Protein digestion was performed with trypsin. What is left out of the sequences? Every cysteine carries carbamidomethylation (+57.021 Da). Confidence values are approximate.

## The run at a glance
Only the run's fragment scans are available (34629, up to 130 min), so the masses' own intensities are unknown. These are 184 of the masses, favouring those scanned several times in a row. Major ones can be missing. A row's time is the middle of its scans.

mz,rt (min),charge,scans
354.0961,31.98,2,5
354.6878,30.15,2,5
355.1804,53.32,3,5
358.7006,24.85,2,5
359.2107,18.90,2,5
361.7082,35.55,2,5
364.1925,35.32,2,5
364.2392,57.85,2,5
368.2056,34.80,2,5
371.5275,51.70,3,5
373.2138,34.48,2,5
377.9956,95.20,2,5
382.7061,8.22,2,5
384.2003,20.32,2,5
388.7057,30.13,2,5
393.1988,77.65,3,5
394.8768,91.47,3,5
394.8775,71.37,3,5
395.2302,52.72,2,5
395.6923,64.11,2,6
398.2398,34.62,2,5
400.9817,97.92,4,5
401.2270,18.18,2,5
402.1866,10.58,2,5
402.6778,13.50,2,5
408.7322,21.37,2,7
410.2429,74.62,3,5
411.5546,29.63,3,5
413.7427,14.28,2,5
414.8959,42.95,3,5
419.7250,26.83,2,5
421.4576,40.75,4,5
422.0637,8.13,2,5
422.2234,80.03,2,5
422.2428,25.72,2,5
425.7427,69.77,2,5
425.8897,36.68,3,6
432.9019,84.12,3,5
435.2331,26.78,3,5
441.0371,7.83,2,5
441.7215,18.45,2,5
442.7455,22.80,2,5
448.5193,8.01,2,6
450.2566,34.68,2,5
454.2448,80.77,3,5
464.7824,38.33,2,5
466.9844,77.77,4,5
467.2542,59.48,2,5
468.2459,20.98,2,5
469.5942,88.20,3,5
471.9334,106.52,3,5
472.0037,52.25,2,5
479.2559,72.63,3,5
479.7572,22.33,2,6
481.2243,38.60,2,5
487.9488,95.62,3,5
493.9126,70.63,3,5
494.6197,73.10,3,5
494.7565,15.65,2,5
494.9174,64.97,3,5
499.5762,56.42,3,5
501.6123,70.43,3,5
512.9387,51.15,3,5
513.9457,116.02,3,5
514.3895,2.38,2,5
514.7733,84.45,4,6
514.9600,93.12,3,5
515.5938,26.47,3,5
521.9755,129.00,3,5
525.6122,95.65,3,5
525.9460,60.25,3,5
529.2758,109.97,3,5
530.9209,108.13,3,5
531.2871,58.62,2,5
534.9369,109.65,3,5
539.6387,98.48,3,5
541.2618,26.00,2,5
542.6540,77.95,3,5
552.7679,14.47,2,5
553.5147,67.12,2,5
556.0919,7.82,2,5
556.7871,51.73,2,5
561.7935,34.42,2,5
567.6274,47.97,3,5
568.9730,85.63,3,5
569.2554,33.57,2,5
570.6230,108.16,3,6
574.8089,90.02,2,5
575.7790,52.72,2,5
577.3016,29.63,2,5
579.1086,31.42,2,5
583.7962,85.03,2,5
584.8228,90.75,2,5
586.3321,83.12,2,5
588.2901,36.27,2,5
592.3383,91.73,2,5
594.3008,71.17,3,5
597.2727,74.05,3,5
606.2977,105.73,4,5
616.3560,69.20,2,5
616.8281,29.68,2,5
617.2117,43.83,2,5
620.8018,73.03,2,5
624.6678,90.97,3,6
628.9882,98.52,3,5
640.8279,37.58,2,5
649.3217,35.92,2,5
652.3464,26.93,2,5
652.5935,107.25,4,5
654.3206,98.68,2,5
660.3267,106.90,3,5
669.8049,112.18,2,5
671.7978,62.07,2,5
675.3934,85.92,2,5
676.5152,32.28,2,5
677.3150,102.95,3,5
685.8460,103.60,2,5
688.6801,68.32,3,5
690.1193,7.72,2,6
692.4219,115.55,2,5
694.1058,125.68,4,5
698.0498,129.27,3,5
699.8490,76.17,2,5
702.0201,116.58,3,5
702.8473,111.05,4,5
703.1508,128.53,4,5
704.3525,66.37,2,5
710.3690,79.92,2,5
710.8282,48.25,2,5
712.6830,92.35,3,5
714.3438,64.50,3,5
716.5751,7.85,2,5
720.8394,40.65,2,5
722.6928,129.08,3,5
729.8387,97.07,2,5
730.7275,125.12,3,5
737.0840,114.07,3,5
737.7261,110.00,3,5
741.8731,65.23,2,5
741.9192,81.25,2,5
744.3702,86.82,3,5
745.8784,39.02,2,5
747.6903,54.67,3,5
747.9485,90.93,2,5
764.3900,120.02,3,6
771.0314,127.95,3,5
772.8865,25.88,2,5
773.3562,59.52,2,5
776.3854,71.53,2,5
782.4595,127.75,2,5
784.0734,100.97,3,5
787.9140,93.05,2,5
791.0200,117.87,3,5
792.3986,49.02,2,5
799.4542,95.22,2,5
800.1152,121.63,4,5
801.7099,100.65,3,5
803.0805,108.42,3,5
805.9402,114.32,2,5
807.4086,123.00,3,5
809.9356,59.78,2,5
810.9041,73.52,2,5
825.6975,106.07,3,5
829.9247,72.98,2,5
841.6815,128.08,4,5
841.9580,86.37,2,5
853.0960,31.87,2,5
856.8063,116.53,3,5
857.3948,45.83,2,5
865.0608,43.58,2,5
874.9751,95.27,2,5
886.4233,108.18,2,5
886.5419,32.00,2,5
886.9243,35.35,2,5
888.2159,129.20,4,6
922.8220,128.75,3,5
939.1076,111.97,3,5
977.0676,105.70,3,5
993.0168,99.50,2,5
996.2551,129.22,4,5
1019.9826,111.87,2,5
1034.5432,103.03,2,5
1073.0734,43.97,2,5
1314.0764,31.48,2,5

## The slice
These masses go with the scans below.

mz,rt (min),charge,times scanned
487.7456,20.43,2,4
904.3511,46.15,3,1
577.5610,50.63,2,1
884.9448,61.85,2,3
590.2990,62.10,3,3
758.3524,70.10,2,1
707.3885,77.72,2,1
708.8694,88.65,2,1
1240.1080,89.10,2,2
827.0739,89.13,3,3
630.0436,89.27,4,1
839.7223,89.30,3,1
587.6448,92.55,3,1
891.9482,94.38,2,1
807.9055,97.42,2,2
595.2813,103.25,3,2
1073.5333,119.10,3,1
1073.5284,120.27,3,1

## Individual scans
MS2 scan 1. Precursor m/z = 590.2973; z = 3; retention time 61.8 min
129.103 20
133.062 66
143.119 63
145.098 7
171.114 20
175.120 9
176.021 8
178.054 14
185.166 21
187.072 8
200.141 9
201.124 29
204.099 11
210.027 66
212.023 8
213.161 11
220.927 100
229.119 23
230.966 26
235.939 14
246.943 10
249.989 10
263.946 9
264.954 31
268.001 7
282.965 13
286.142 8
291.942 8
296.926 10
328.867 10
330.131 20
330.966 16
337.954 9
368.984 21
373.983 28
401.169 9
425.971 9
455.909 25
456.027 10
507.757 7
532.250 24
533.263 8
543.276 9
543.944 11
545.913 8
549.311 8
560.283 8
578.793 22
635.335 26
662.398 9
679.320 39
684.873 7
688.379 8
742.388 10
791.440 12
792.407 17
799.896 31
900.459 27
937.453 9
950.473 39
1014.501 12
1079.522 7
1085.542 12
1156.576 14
Assignments:
175.120  y1 +R
560.283  y5
688.379  y6 +K
900.459  y8 +PD
1014.501  y9 +N
507.757  y9²⁺
1085.542  y10 +A
543.276  y10²⁺
1156.576  y11 +A
578.793  y11²⁺
635.335  y12²⁺ +I
684.873  y13²⁺ +V
742.388  y14²⁺ +D
799.896  y15²⁺ +D
171.114  b2 +AV
286.142  b3 +D
401.169  b4 +D
143.119  a2
330.131  int. VDD
Peptide: AVDDVIAANPDKADQAR
Estimated confidence: confident

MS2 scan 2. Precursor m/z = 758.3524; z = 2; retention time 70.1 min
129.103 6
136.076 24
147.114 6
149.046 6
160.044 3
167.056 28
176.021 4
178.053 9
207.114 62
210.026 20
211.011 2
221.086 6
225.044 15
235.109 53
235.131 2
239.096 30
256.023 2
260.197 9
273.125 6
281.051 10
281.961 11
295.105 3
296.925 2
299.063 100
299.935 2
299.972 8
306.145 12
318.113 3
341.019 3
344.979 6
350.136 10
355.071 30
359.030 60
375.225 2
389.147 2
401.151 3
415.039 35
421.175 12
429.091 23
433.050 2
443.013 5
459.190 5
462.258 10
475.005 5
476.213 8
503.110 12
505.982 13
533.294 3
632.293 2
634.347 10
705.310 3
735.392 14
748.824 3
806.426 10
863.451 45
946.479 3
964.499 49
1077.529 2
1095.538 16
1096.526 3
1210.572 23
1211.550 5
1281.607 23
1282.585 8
Assignments:
147.114  y1 +K
260.197  y2 +L
375.225  y3 +D
462.258  y4 +S
533.294  y5 +A
634.347  y6 +T
735.392  y7 +T
806.426  y8 +A
863.451  y9 +G
964.499  y10 +T
1095.538  y11 +M
1210.572  y12 +D
1281.607  y13 +A
235.109  b2 +AY
306.145  b3 +A
421.175  b4 +D
129.103  y1-H2O
946.479  y10-H2O
1077.529  y11-H2O
632.293  y13-H2O²⁺
207.114  a2
318.113  int. ADM
350.136  int. YAD
136.076  immonium Y
Peptide: AYADMTGATTASDLK
Estimated confidence: confident

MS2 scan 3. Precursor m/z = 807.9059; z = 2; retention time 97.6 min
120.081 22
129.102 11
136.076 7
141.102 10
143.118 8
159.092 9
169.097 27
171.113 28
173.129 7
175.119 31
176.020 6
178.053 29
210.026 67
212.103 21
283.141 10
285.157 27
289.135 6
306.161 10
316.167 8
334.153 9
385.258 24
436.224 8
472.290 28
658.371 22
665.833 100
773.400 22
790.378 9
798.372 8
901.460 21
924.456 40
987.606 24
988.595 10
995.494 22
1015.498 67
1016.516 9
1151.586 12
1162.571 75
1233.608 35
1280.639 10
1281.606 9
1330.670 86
Assignments:
175.119  y1 +R
385.258  y3 +PL
472.290  y4 +S
658.371  y5 +W
773.400  y6 +D
901.460  y7 +Q
1015.498  y8 +N
1162.571  y9 +F
1233.608  y10 +A
1330.670  y11 +P
665.833  y11²⁺
171.113  b2 +VA
285.157  b3 +N
436.224  b5-NH3
143.118  a2
141.102  int. PA-CO
169.097  int. PA
212.103  int. NP
283.141  int. ANP
316.167  int. PAF
120.081  immonium F
159.092  immonium W
Peptide: VANPAFNQDWSPLR
Estimated confidence: confident

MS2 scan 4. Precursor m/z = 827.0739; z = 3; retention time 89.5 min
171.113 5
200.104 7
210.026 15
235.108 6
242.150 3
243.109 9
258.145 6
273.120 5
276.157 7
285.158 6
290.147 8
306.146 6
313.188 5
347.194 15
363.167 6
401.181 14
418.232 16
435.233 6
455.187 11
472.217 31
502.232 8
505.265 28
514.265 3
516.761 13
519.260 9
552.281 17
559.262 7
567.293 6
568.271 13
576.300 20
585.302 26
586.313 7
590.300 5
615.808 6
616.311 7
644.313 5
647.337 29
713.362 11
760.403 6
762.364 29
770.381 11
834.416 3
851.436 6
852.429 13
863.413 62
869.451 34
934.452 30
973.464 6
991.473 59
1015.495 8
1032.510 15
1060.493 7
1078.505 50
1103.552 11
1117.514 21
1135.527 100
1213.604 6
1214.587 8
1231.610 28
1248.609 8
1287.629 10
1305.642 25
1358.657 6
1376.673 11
Assignments:
276.157  y2 +EK
347.194  y3 +A
418.232  y4 +A
505.265  y5 +S
576.300  y6 +A
647.337  y7 +A
762.364  y8 +D
863.413  y9 +T
934.452  y10 +A
991.473  y11 +G
1078.505  y12 +S
1135.527  y13 +G
568.271  y13²⁺
1248.609  y14 +L
1305.642  y15 +G
1376.673  y16 +A
273.120  b3 +ASN
401.181  b4 +Q
472.217  b5 +A
585.302  b6 +I
713.362  b7 +Q
770.381  b8 +G
869.451  b9 +V
1032.510  b10 +Y
1103.552  b11 +A
1231.610  b13 +AG
258.145  y2-H2O
973.464  y11-H2O
1060.493  y12-H2O
1117.514  y13-H2O
615.808  y14-H2O²⁺
1287.629  y15-H2O
644.313  y15-H2O²⁺
1358.657  y16-H2O
455.187  b5-NH3
567.293  b6-H2O
851.436  b9-H2O
852.429  b9-NH3
1015.495  b10-NH3
1213.604  b13-H2O
1214.587  b13-NH3
171.113  int. GL
200.104  int. QA
235.108  int. YA
242.150  int. IQ
243.109  int. NQ
285.158  int. QGV
306.146  int. YAA
313.188  int. QAI
363.167  int. YAAG
616.311  y14-H2O²⁺ M+1
Peptide: ASNQAIQGVYAAGLGSGATDAASAAEK
Estimated confidence: confident

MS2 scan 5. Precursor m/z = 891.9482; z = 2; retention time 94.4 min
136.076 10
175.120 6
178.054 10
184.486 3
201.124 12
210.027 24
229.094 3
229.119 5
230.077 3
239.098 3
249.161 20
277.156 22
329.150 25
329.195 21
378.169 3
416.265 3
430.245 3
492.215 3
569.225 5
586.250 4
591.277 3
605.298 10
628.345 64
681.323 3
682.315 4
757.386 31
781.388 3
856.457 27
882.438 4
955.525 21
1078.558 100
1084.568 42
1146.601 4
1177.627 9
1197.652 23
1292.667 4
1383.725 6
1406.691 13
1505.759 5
Assignments:
175.120  y1 +R
329.195  y3 +PG
430.245  y4 +T
628.345  y6 +PT
757.386  y7 +E
856.457  y8 +V
955.525  y9 +V
1084.568  y10 +E
1197.652  y11 +I
1383.725  y13 +GE
229.119  b2 +DL
586.250  b6
569.225  b6-NH3
681.323  b7-H2O
682.315  b7-NH3
201.124  a2
229.094  int. GNG
Peptide: DLGNGEIEVVEPTTPGR
Estimated confidence: confident

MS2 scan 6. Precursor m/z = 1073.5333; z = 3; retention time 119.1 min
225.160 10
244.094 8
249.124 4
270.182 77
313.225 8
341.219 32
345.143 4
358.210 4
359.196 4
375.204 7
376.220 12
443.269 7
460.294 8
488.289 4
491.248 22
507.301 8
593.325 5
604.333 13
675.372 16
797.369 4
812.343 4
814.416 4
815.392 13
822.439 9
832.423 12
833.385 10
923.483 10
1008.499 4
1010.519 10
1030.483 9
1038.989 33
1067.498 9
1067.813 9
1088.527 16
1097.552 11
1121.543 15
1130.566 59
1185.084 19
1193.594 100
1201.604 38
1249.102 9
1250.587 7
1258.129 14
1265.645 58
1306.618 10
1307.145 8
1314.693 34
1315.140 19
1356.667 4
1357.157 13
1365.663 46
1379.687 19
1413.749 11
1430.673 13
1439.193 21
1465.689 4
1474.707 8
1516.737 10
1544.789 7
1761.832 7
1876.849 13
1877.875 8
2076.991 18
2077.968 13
Assignments:
376.220  y3 +QTK
491.248  y4 +D
604.333  y5 +L
675.372  y6 +A
822.439  y7 +F
923.483  y8 +T
1010.519  y9 +S
1097.552  y10 +S
1265.645  y12 +PA
1379.687  y13 +N
1516.737  y14 +H
1761.832  y16 +MN
1876.849  y17 +D
2076.991  y19 +SI
1038.989  y19²⁺
1088.527  y20²⁺ +V
1193.594  y22²⁺ +PL
1315.140  y24²⁺ +NE
1365.663  y25²⁺ +T
1439.193  y26²⁺ +F
1474.707  y27²⁺ +A
270.182  b3 +GVL
341.219  b4 +A
488.289  b5 +F
832.423  b8 +TNE
358.210  y3-H2O
359.196  y3-NH3
1030.483  y19-NH3²⁺
1185.084  y22-NH3²⁺
1249.102  y23-H2O²⁺
1306.618  y24-NH3²⁺
1356.667  y25-H2O²⁺
1357.157  y25-NH3²⁺
1430.673  y26-NH3²⁺
814.416  b8-H2O
815.392  b8-NH3
313.225  a4
460.294  a5
244.094  int. NE
249.124  int. FT
345.143  int. TNE
Peptide: GVLAFTNEPLVSIDMNHNPASSTFALDQTK picked at isotope +1
Estimated confidence: fairly confident

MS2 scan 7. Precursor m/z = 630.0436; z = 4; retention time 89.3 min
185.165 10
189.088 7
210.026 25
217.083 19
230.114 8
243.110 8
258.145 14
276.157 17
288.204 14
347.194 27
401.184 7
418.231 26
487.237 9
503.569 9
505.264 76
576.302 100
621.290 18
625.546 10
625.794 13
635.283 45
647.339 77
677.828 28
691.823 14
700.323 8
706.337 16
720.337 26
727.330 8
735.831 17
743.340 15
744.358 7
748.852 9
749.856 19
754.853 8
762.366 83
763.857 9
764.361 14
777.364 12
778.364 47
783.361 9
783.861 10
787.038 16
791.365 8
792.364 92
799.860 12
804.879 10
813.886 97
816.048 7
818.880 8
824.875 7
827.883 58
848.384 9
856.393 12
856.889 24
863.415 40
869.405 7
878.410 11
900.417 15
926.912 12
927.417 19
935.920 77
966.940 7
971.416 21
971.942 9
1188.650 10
Assignments: nothing assigned
Peptide: no confident match

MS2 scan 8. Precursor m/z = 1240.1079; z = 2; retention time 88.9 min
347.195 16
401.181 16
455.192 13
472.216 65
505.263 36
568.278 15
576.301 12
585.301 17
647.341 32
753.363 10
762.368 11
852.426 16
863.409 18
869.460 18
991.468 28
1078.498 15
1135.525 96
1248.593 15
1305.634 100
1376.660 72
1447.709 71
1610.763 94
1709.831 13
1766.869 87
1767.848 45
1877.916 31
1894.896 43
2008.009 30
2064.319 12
The same neutral mass as scan 4, at another charge. Recurring here: scan 4's y8, y9, y11, y12, y13, y14, y15 and y16.
Assignments:
347.195  y3 +AEK
505.263  y5 +SA
576.301  y6 +A
647.341  y7 +A
762.368  y8 +D
863.409  y9 +T
991.468  y11 +GA
1078.498  y12 +S
1135.525  y13 +G
1248.593  y14 +L
1305.634  y15 +G
1376.660  y16 +A
1447.709  y17 +A
1610.763  y18 +Y
1709.831  y19 +V
1766.869  y20 +G
1894.896  y21 +Q
2008.009  y22 +I
401.181  b4
472.216  b5 +A
585.301  b6 +I
869.460  b9 +QGV
1877.916  y21-NH3
455.192  b5-NH3
568.278  b6-NH3
753.363  b8-NH3
852.426  b9-NH3
Peptide: ASNQAIQGVYAAGLGSGATDAASAAEK
Estimated confidence: confident

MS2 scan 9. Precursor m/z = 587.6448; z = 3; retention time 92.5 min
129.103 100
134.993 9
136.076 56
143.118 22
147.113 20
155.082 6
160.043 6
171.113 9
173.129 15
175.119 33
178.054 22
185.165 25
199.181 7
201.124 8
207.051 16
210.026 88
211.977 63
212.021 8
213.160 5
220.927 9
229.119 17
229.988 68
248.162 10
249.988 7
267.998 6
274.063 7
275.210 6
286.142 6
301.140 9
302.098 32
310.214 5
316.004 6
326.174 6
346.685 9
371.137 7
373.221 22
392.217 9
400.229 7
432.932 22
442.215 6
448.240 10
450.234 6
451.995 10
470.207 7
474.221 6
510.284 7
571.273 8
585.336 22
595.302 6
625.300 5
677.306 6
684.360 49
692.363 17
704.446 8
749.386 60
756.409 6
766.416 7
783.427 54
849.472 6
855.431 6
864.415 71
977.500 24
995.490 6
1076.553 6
Assignments:
147.113  y1 +K
248.162  y2 +T
448.240  y4 +AE
595.302  y5 +F
692.363  y6 +P
346.685  y6²⁺
749.386  y7 +G
864.415  y8 +D
977.500  y9 +I
1076.553  y10 +V
474.221  b4
571.273  b5 +P
286.142  b5²⁺
684.360  b6 +L
783.427  b7 +V
392.217  b7²⁺
129.103  y1-H2O
310.214  int. PLV
Peptide: TKDEPLVIDGPFAETK picked at isotope +1
Estimated confidence: confident

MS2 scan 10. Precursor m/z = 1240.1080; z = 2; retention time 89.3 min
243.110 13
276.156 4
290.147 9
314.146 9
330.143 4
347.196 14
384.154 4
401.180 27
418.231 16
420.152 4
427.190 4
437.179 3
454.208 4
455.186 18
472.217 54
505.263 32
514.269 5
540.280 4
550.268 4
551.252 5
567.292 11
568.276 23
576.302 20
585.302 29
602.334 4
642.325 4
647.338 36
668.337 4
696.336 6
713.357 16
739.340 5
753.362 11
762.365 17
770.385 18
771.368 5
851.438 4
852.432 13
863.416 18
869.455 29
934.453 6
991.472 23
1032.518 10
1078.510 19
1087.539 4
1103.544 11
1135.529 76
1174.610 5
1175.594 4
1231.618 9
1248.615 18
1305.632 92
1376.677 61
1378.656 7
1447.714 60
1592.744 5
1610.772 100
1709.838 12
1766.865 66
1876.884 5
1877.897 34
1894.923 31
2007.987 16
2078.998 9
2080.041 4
Same precursor as scan 8 and at about the same time. Shared peaks include scan 8's y15, y16, y17, y18, y19, y20, y21 and y22.
Assignments:
276.156  y2 +EK
347.196  y3 +A
418.231  y4 +A
505.263  y5 +S
576.302  y6 +A
647.338  y7 +A
762.365  y8 +D
863.416  y9 +T
934.453  y10 +A
991.472  y11 +G
1078.510  y12 +S
1135.529  y13 +G
568.276  y13²⁺
1248.615  y14 +L
1305.632  y15 +G
1376.677  y16 +A
1447.714  y17 +A
1610.772  y18 +Y
1709.838  y19 +V
1766.865  y20 +G
1894.923  y21 +Q
2007.987  y22 +I
401.180  b4
472.217  b5 +A
585.302  b6 +I
713.357  b7 +Q
770.385  b8 +G
869.455  b9 +V
1032.518  b10 +Y
1103.544  b11 +A
1231.618  b13 +AG
1592.744  y18-H2O
1877.897  y21-NH3
384.154  b4-NH3
454.208  b5-H2O
455.186  b5-NH3
567.292  b6-H2O
696.336  b7-NH3
753.362  b8-NH3
851.438  b9-H2O
852.432  b9-NH3
243.110  int. NQ
314.146  int. NQA
330.143  int. SNQ
Peptide: ASNQAIQGVYAAGLGSGATDAASAAEK
Estimated confidence: confident

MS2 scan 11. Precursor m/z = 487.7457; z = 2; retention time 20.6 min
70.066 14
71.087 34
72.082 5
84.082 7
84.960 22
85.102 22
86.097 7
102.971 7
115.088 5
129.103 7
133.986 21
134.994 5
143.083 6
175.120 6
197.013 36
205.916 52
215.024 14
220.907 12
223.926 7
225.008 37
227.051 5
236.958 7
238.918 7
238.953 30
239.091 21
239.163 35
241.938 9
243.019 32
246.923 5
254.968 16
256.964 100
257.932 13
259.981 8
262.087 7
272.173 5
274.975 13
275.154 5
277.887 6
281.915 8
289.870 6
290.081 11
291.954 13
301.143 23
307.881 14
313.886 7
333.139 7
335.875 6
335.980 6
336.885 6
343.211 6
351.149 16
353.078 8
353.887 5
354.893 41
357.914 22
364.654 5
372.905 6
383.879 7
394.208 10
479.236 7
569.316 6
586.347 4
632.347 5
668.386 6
Assignments:
175.120  y1 +R
272.173  y2 +P
586.347  y5 +TGR
343.211  y6²⁺ +V
290.081  b2 +CE
569.316  y5-NH3
668.386  y6-NH3
262.087  a2
479.236  precursor-NH3²⁺
70.066  immonium P
72.082  immonium V
Peptide: CEVTGRPR
Estimated confidence: fairly confident

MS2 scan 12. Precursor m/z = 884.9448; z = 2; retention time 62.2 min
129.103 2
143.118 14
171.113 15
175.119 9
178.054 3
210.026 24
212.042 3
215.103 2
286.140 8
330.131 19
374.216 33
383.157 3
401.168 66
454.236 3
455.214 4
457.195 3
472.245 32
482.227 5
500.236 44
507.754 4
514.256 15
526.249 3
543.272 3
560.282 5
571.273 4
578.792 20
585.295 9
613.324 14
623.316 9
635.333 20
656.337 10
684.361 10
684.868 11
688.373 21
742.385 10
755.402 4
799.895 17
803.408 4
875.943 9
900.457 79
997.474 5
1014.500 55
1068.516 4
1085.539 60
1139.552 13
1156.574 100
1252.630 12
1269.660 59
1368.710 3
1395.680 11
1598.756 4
The same neutral mass as scan 1, in a different charge state and at about the same time. Recurring here: scan 1's y10, y10²⁺, y11, y11²⁺, y12²⁺, y13²⁺, y14²⁺ and y15²⁺.
Assignments:
175.119  y1 +R
374.216  y3 +QA
560.282  y5 +AD
688.373  y6 +K
803.408  y7 +D
900.457  y8 +P
1014.500  y9 +N
507.754  y9²⁺
1085.539  y10 +A
543.272  y10²⁺
1156.574  y11 +A
578.792  y11²⁺
1269.660  y12 +I
635.333  y12²⁺
684.868  y13²⁺ +V
742.385  y14²⁺ +D
799.895  y15²⁺ +D
171.113  b2 +AV
286.140  b3 +D
401.168  b4 +D
500.236  b5 +V
613.324  b6 +I
684.361  b7 +A
755.402  b8 +A
1395.680  b14
997.474  y9-NH3
1068.516  y10-NH3
1139.552  y11-NH3
1252.630  y12-NH3
383.157  b4-H2O
482.227  b5-H2O
143.118  a2
472.245  a5
875.943  precursor-H2O²⁺
215.103  int. VD
330.131  int. VDD
Peptide: AVDDVIAANPDKADQAR
Estimated confidence: confident

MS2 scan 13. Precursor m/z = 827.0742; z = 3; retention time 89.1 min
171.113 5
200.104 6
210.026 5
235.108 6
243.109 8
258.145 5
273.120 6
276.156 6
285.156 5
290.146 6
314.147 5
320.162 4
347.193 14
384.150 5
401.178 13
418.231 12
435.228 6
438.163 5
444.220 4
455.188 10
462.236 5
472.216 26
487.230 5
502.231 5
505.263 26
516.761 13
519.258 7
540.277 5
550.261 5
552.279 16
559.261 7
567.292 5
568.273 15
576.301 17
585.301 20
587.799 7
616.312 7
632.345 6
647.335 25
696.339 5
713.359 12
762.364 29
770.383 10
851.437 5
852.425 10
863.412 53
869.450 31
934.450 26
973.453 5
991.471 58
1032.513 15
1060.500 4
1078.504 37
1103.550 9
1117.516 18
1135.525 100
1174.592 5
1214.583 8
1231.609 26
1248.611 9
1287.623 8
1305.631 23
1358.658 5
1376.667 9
The same neutral mass as scan 8, at another charge and at about the same time. The peaks in common include that scan's y8, y9, y11, y12, y13, y14, y15 and y16.
Assignments:
276.156  y2 +EK
347.193  y3 +A
418.231  y4 +A
505.263  y5 +S
576.301  y6 +A
647.335  y7 +A
762.364  y8 +D
863.412  y9 +T
934.450  y10 +A
991.471  y11 +G
1078.504  y12 +S
1135.525  y13 +G
1248.611  y14 +L
1305.631  y15 +G
1376.667  y16 +A
273.120  b3 +ASN
401.178  b4 +Q
472.216  b5 +A
585.301  b6 +I
713.359  b7 +Q
770.383  b8 +G
869.450  b9 +V
1032.513  b10 +Y
1103.550  b11 +A
1174.592  b12 +A
1231.609  b13 +G
258.145  y2-H2O
973.453  y11-H2O
487.230  y11-H2O²⁺
1060.500  y12-H2O
1117.516  y13-H2O
1287.623  y15-H2O
1358.658  y16-H2O
384.150  b4-NH3
455.188  b5-NH3
567.292  b6-H2O
696.339  b7-NH3
851.437  b9-H2O
852.425  b9-NH3
1214.583  b13-NH3
444.220  a5
171.113  int. GL
200.104  int. QA
235.108  int. YA
243.109  int. NQ
285.156  int. QGV
314.147  int. NQA
320.162  int. GVY
Peptide: ASNQAIQGVYAAGLGSGATDAASAAEK
Estimated confidence: confident

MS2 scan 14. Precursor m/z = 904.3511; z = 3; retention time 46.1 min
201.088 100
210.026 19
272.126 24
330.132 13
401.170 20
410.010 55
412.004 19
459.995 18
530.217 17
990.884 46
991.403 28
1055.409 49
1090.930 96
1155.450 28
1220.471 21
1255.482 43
Assignments:
990.884  y17²⁺
1055.409  y18²⁺ +E
1090.930  y19²⁺ +A
1155.450  y20²⁺ +E
1255.482  y22²⁺ +AE
201.088  b2 +AE
272.126  b3 +A
401.170  b4 +E
530.217  b5 +E
330.132  int. EAE
Peptide: AEAEEAEDEEDEENEGDESKGQDR picked at isotope +1
Estimated confidence: fairly confident

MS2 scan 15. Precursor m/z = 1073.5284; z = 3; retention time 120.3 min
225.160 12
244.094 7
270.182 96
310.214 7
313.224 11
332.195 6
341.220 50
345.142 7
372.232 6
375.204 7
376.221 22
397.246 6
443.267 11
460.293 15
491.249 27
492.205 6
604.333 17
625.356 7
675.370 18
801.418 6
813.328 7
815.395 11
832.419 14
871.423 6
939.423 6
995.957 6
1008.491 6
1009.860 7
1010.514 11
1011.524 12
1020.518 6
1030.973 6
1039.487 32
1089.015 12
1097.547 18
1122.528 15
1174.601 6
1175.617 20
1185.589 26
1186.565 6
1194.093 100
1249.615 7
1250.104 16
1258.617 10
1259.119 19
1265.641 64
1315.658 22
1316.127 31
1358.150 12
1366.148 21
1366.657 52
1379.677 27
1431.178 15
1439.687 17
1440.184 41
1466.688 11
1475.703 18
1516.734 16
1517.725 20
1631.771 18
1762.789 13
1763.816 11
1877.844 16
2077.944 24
Assignments:
376.221  y3 +QTK
491.249  y4 +D
604.333  y5 +L
675.370  y6 +A
1010.514  y9 +STF
1097.547  y10 +S
1265.641  y12 +PA
1379.677  y13 +N
1516.734  y14 +H
1366.148  y25²⁺
1439.687  y26²⁺ +F
270.182  b3 +GVL
341.220  b4 +A
1249.615  y23-NH3²⁺
1431.178  y26-NH3²⁺
1466.688  y27-NH3²⁺
815.395  b8-H2O
313.224  a4
310.214  int. PLV
332.195  int. LAF
345.142  int. DQT
397.246  int. PLVS
625.356  int. PLVSID
1011.524  y9 M+1
1366.657  y25²⁺ M+1
1440.184  y26²⁺ M+1
1517.725  y14 M+1
Peptide: GVLAFTDEPLVSIDMNHNPASSTFALDQTK
Estimated confidence: fairly confident

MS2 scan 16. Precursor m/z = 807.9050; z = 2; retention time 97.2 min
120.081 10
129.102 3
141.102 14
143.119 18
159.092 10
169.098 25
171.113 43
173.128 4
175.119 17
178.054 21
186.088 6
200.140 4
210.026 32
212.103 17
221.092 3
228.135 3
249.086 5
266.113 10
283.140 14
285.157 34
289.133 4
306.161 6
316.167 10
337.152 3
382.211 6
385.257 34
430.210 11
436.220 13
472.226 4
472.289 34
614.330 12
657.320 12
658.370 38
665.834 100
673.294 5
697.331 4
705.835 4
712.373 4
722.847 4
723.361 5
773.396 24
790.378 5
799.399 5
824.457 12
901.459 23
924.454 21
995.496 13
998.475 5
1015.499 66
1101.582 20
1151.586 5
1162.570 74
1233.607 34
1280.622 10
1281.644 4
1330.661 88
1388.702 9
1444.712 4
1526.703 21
Same precursor as scan 3 and at about the same time. The peaks in common include that scan's y5, y6, y7, y8, y9, y10, y11 and y11²⁺.
Assignments:
175.119  y1 +R
385.257  y3 +PL
472.289  y4 +S
658.370  y5 +W
773.396  y6 +D
901.459  y7 +Q
1015.499  y8 +N
1162.570  y9 +F
1233.607  y10 +A
1330.661  y11 +P
665.834  y11²⁺
1444.712  y12 +N
171.113  b2 +VA
285.157  b3 +N
382.211  b4 +P
998.475  y8-NH3
657.320  y11-NH3²⁺
436.220  b5-NH3
697.331  b7-NH3
143.119  a2
799.399  precursor-NH3²⁺
141.102  int. PA-CO
169.098  int. PA
186.088  int. AN
212.103  int. NP
283.140  int. ANP
316.167  int. PAF
430.210  int. NPAF
673.294  int. PAFNQD
120.081  immonium F
159.092  immonium W
Peptide: VANPAFNQDWSPLR
Estimated confidence: confident

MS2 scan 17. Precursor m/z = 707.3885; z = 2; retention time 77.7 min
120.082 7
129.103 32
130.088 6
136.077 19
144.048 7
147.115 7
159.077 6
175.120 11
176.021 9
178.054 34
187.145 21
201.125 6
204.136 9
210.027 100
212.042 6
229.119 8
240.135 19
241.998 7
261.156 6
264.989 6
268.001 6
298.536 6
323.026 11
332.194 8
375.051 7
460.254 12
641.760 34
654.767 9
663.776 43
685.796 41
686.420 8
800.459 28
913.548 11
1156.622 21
Assignments:
147.115  y1 +K
204.136  y2 +G
332.194  y3 +Q
460.254  y4 +Q
686.420  y6 +LL
800.459  y7 +N
913.548  y8 +L
1156.622  y10 +EN
159.077  b2 +AS
129.103  y1-H2O
130.088  y1-NH3
240.135  b3-H2O
Peptide: ASVENLNLLQQGK
Estimated confidence: confident

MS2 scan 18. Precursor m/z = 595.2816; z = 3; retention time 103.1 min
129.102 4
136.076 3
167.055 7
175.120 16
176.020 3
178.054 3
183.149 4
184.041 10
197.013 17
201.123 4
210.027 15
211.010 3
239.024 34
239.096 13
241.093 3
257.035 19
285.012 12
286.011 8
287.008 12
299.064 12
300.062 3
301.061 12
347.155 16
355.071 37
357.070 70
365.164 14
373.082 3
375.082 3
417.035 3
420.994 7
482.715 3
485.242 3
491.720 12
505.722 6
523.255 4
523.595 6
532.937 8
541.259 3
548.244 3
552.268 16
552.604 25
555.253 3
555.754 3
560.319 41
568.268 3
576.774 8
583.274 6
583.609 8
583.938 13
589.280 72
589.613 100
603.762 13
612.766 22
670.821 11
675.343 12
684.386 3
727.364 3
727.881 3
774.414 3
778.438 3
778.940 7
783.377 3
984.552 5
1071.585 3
Assignments: nothing assigned
Peptide: not identified

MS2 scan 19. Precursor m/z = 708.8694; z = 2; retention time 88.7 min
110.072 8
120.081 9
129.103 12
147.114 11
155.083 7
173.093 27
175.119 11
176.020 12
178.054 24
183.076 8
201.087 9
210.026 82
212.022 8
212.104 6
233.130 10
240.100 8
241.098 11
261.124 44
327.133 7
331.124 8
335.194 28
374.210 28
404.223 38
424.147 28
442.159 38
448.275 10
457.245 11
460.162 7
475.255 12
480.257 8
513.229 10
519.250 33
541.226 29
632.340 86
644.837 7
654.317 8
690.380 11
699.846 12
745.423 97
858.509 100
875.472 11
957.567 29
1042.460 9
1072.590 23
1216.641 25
Assignments:
175.119  y1 +R
404.223  y4 +TAG
519.250  y5 +D
632.340  y6 +I
745.423  y7 +I
858.509  y8 +L
957.567  y9 +V
1072.590  y10 +D
1216.641  y12 +GS
201.087  b2 +EA
460.162  b5 +GSD
183.076  b2-H2O
240.100  b3-H2O
327.133  b4-H2O
442.159  b5-H2O
541.226  b6-H2O
654.317  b7-H2O
173.093  a2
331.124  int. AGSD
Peptide: EAGSDVLIIDTAGR
Estimated confidence: confident

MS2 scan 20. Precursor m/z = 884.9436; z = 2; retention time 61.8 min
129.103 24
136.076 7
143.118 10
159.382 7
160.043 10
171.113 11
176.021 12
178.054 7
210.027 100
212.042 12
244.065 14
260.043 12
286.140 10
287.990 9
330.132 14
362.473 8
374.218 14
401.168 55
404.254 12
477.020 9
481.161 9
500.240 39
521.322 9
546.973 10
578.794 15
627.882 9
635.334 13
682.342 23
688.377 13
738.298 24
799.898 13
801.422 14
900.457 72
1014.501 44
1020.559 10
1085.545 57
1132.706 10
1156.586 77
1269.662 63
The same precursor as scan 12 and at about the same time. The peaks in common include that scan's y8, y9, y10, y11, y11²⁺, y12, y12²⁺ and y15²⁺.
Assignments:
374.218  y3 +QAR
688.377  y6 +KAD
900.457  y8 +PD
1014.501  y9 +N
1085.545  y10 +A
1156.586  y11 +A
578.794  y11²⁺
1269.662  y12 +I
635.334  y12²⁺
799.898  y15²⁺ +DDV
171.113  b2 +AV
286.140  b3 +D
401.168  b4 +D
500.240  b5 +V
143.118  a2
330.132  int. VDD
Peptide: AVDDVIAANPDKADQAR
Estimated confidence: confident

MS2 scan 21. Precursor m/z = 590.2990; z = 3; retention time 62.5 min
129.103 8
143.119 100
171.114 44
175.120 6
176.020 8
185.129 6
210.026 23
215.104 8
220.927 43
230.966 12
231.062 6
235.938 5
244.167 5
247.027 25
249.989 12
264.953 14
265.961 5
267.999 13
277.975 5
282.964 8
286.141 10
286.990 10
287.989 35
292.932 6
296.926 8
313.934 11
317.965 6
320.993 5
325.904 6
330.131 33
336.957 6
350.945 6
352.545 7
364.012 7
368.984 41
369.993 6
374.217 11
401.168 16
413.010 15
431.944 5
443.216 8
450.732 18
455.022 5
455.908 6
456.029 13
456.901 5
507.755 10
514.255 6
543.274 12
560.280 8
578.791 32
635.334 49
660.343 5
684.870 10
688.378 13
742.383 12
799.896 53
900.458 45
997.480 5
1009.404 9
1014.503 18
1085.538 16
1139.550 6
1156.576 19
The same neutral mass as scan 12, in a different charge state and at about the same time. The peaks in common include scan 12's y10, y10²⁺, y11, y11²⁺, y12²⁺, y13²⁺, y14²⁺ and y15²⁺.
Assignments:
175.120  y1 +R
374.217  y3 +QA
560.280  y5 +AD
688.378  y6 +K
900.458  y8 +PD
450.732  y8²⁺
1014.503  y9 +N
507.755  y9²⁺
1085.538  y10 +A
543.274  y10²⁺
1156.576  y11 +A
578.791  y11²⁺
635.334  y12²⁺ +I
684.870  y13²⁺ +V
742.383  y14²⁺ +D
799.896  y15²⁺ +D
171.114  b2 +AV
286.141  b3 +D
401.168  b4 +D
997.480  y9-NH3
1139.550  y11-NH3
143.119  a2
185.129  int. IA
215.104  int. VD
231.062  int. DD
330.131  int. VDD
443.216  int. DDVI
Peptide: AVDDVIAANPDKADQAR
Estimated confidence: confident

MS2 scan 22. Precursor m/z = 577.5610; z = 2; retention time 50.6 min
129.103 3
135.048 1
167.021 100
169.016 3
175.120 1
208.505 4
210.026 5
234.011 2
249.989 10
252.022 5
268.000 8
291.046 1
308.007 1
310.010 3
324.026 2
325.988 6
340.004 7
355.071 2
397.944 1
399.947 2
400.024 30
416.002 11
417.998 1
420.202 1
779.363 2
Assignments: nothing assigned
Peptide: unassigned

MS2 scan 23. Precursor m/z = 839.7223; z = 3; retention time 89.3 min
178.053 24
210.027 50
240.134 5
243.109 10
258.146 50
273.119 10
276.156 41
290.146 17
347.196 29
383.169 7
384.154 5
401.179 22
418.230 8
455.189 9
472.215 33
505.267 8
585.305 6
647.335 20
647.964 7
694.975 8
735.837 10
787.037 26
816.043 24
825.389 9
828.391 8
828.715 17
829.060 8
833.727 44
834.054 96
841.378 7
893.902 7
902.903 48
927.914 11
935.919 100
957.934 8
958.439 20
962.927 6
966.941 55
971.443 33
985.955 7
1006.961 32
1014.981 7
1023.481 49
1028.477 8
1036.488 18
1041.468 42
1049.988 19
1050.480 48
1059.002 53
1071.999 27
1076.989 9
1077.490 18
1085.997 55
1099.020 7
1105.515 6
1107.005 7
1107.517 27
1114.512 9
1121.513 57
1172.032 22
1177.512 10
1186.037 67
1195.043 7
Assignments:
276.156  y2 +EK
347.196  y3 +A
418.230  y4 +A
505.267  y5 +S
647.335  y7 +AA
902.903  y20²⁺
966.941  y21²⁺ +Q
1023.481  y22²⁺ +I
1059.002  y23²⁺ +A
787.037  y25³⁺ +NQ
816.043  y26³⁺ +S
273.119  b3 +ASN
401.179  b4 +Q
472.215  b5 +A
585.305  b6 +I
258.146  y2-H2O
893.902  y20-H2O²⁺
957.934  y21-H2O²⁺
958.439  y21-NH3²⁺
1014.981  y22-NH3²⁺
1049.988  y23-H2O²⁺
1050.480  y23-NH3²⁺
1114.512  y24-NH3²⁺
383.169  b4-H2O
384.154  b4-NH3
455.189  b5-NH3
833.727  precursor-H2O³⁺
834.054  precursor-NH3³⁺
243.109  int. NQ
Peptide: ASNQAIQGVYAAGLGSGATDAASAAEK + a calcium ion in place of two protons (+37.947 Da) (site open)
Estimated confidence: tentative

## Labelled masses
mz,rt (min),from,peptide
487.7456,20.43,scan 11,CEVTGRPR
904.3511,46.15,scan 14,AEAEEAEDEEDEENEGDESKGQDR picked at isotope +1
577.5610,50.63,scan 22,no label
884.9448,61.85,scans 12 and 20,AVDDVIAANPDKADQAR
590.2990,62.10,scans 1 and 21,AVDDVIAANPDKADQAR
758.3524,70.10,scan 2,AYADMTGATTASDLK
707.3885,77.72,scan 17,ASVENLNLLQQGK
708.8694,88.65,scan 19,EAGSDVLIIDTAGR
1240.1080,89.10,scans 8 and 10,ASNQAIQGVYAAGLGSGATDAASAAEK
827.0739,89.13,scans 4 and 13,ASNQAIQGVYAAGLGSGATDAASAAEK
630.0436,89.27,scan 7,no label
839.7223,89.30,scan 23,"ASNQAIQGVYAAGLGSGATDAASAAEK and a calcium ion in place of two protons (+37.947 Da), position not fixed by the fragments (only a guess)"
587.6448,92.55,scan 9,TKDEPLVIDGPFAETK picked at isotope +1
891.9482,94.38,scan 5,DLGNGEIEVVEPTTPGR
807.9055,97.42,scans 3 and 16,VANPAFNQDWSPLR
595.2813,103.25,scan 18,no label
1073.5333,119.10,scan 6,GVLAFTNEPLVSIDMNHNPASSTFALDQTK picked at isotope +1
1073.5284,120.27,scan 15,GVLAFTDEPLVSIDMNHNPASSTFALDQTK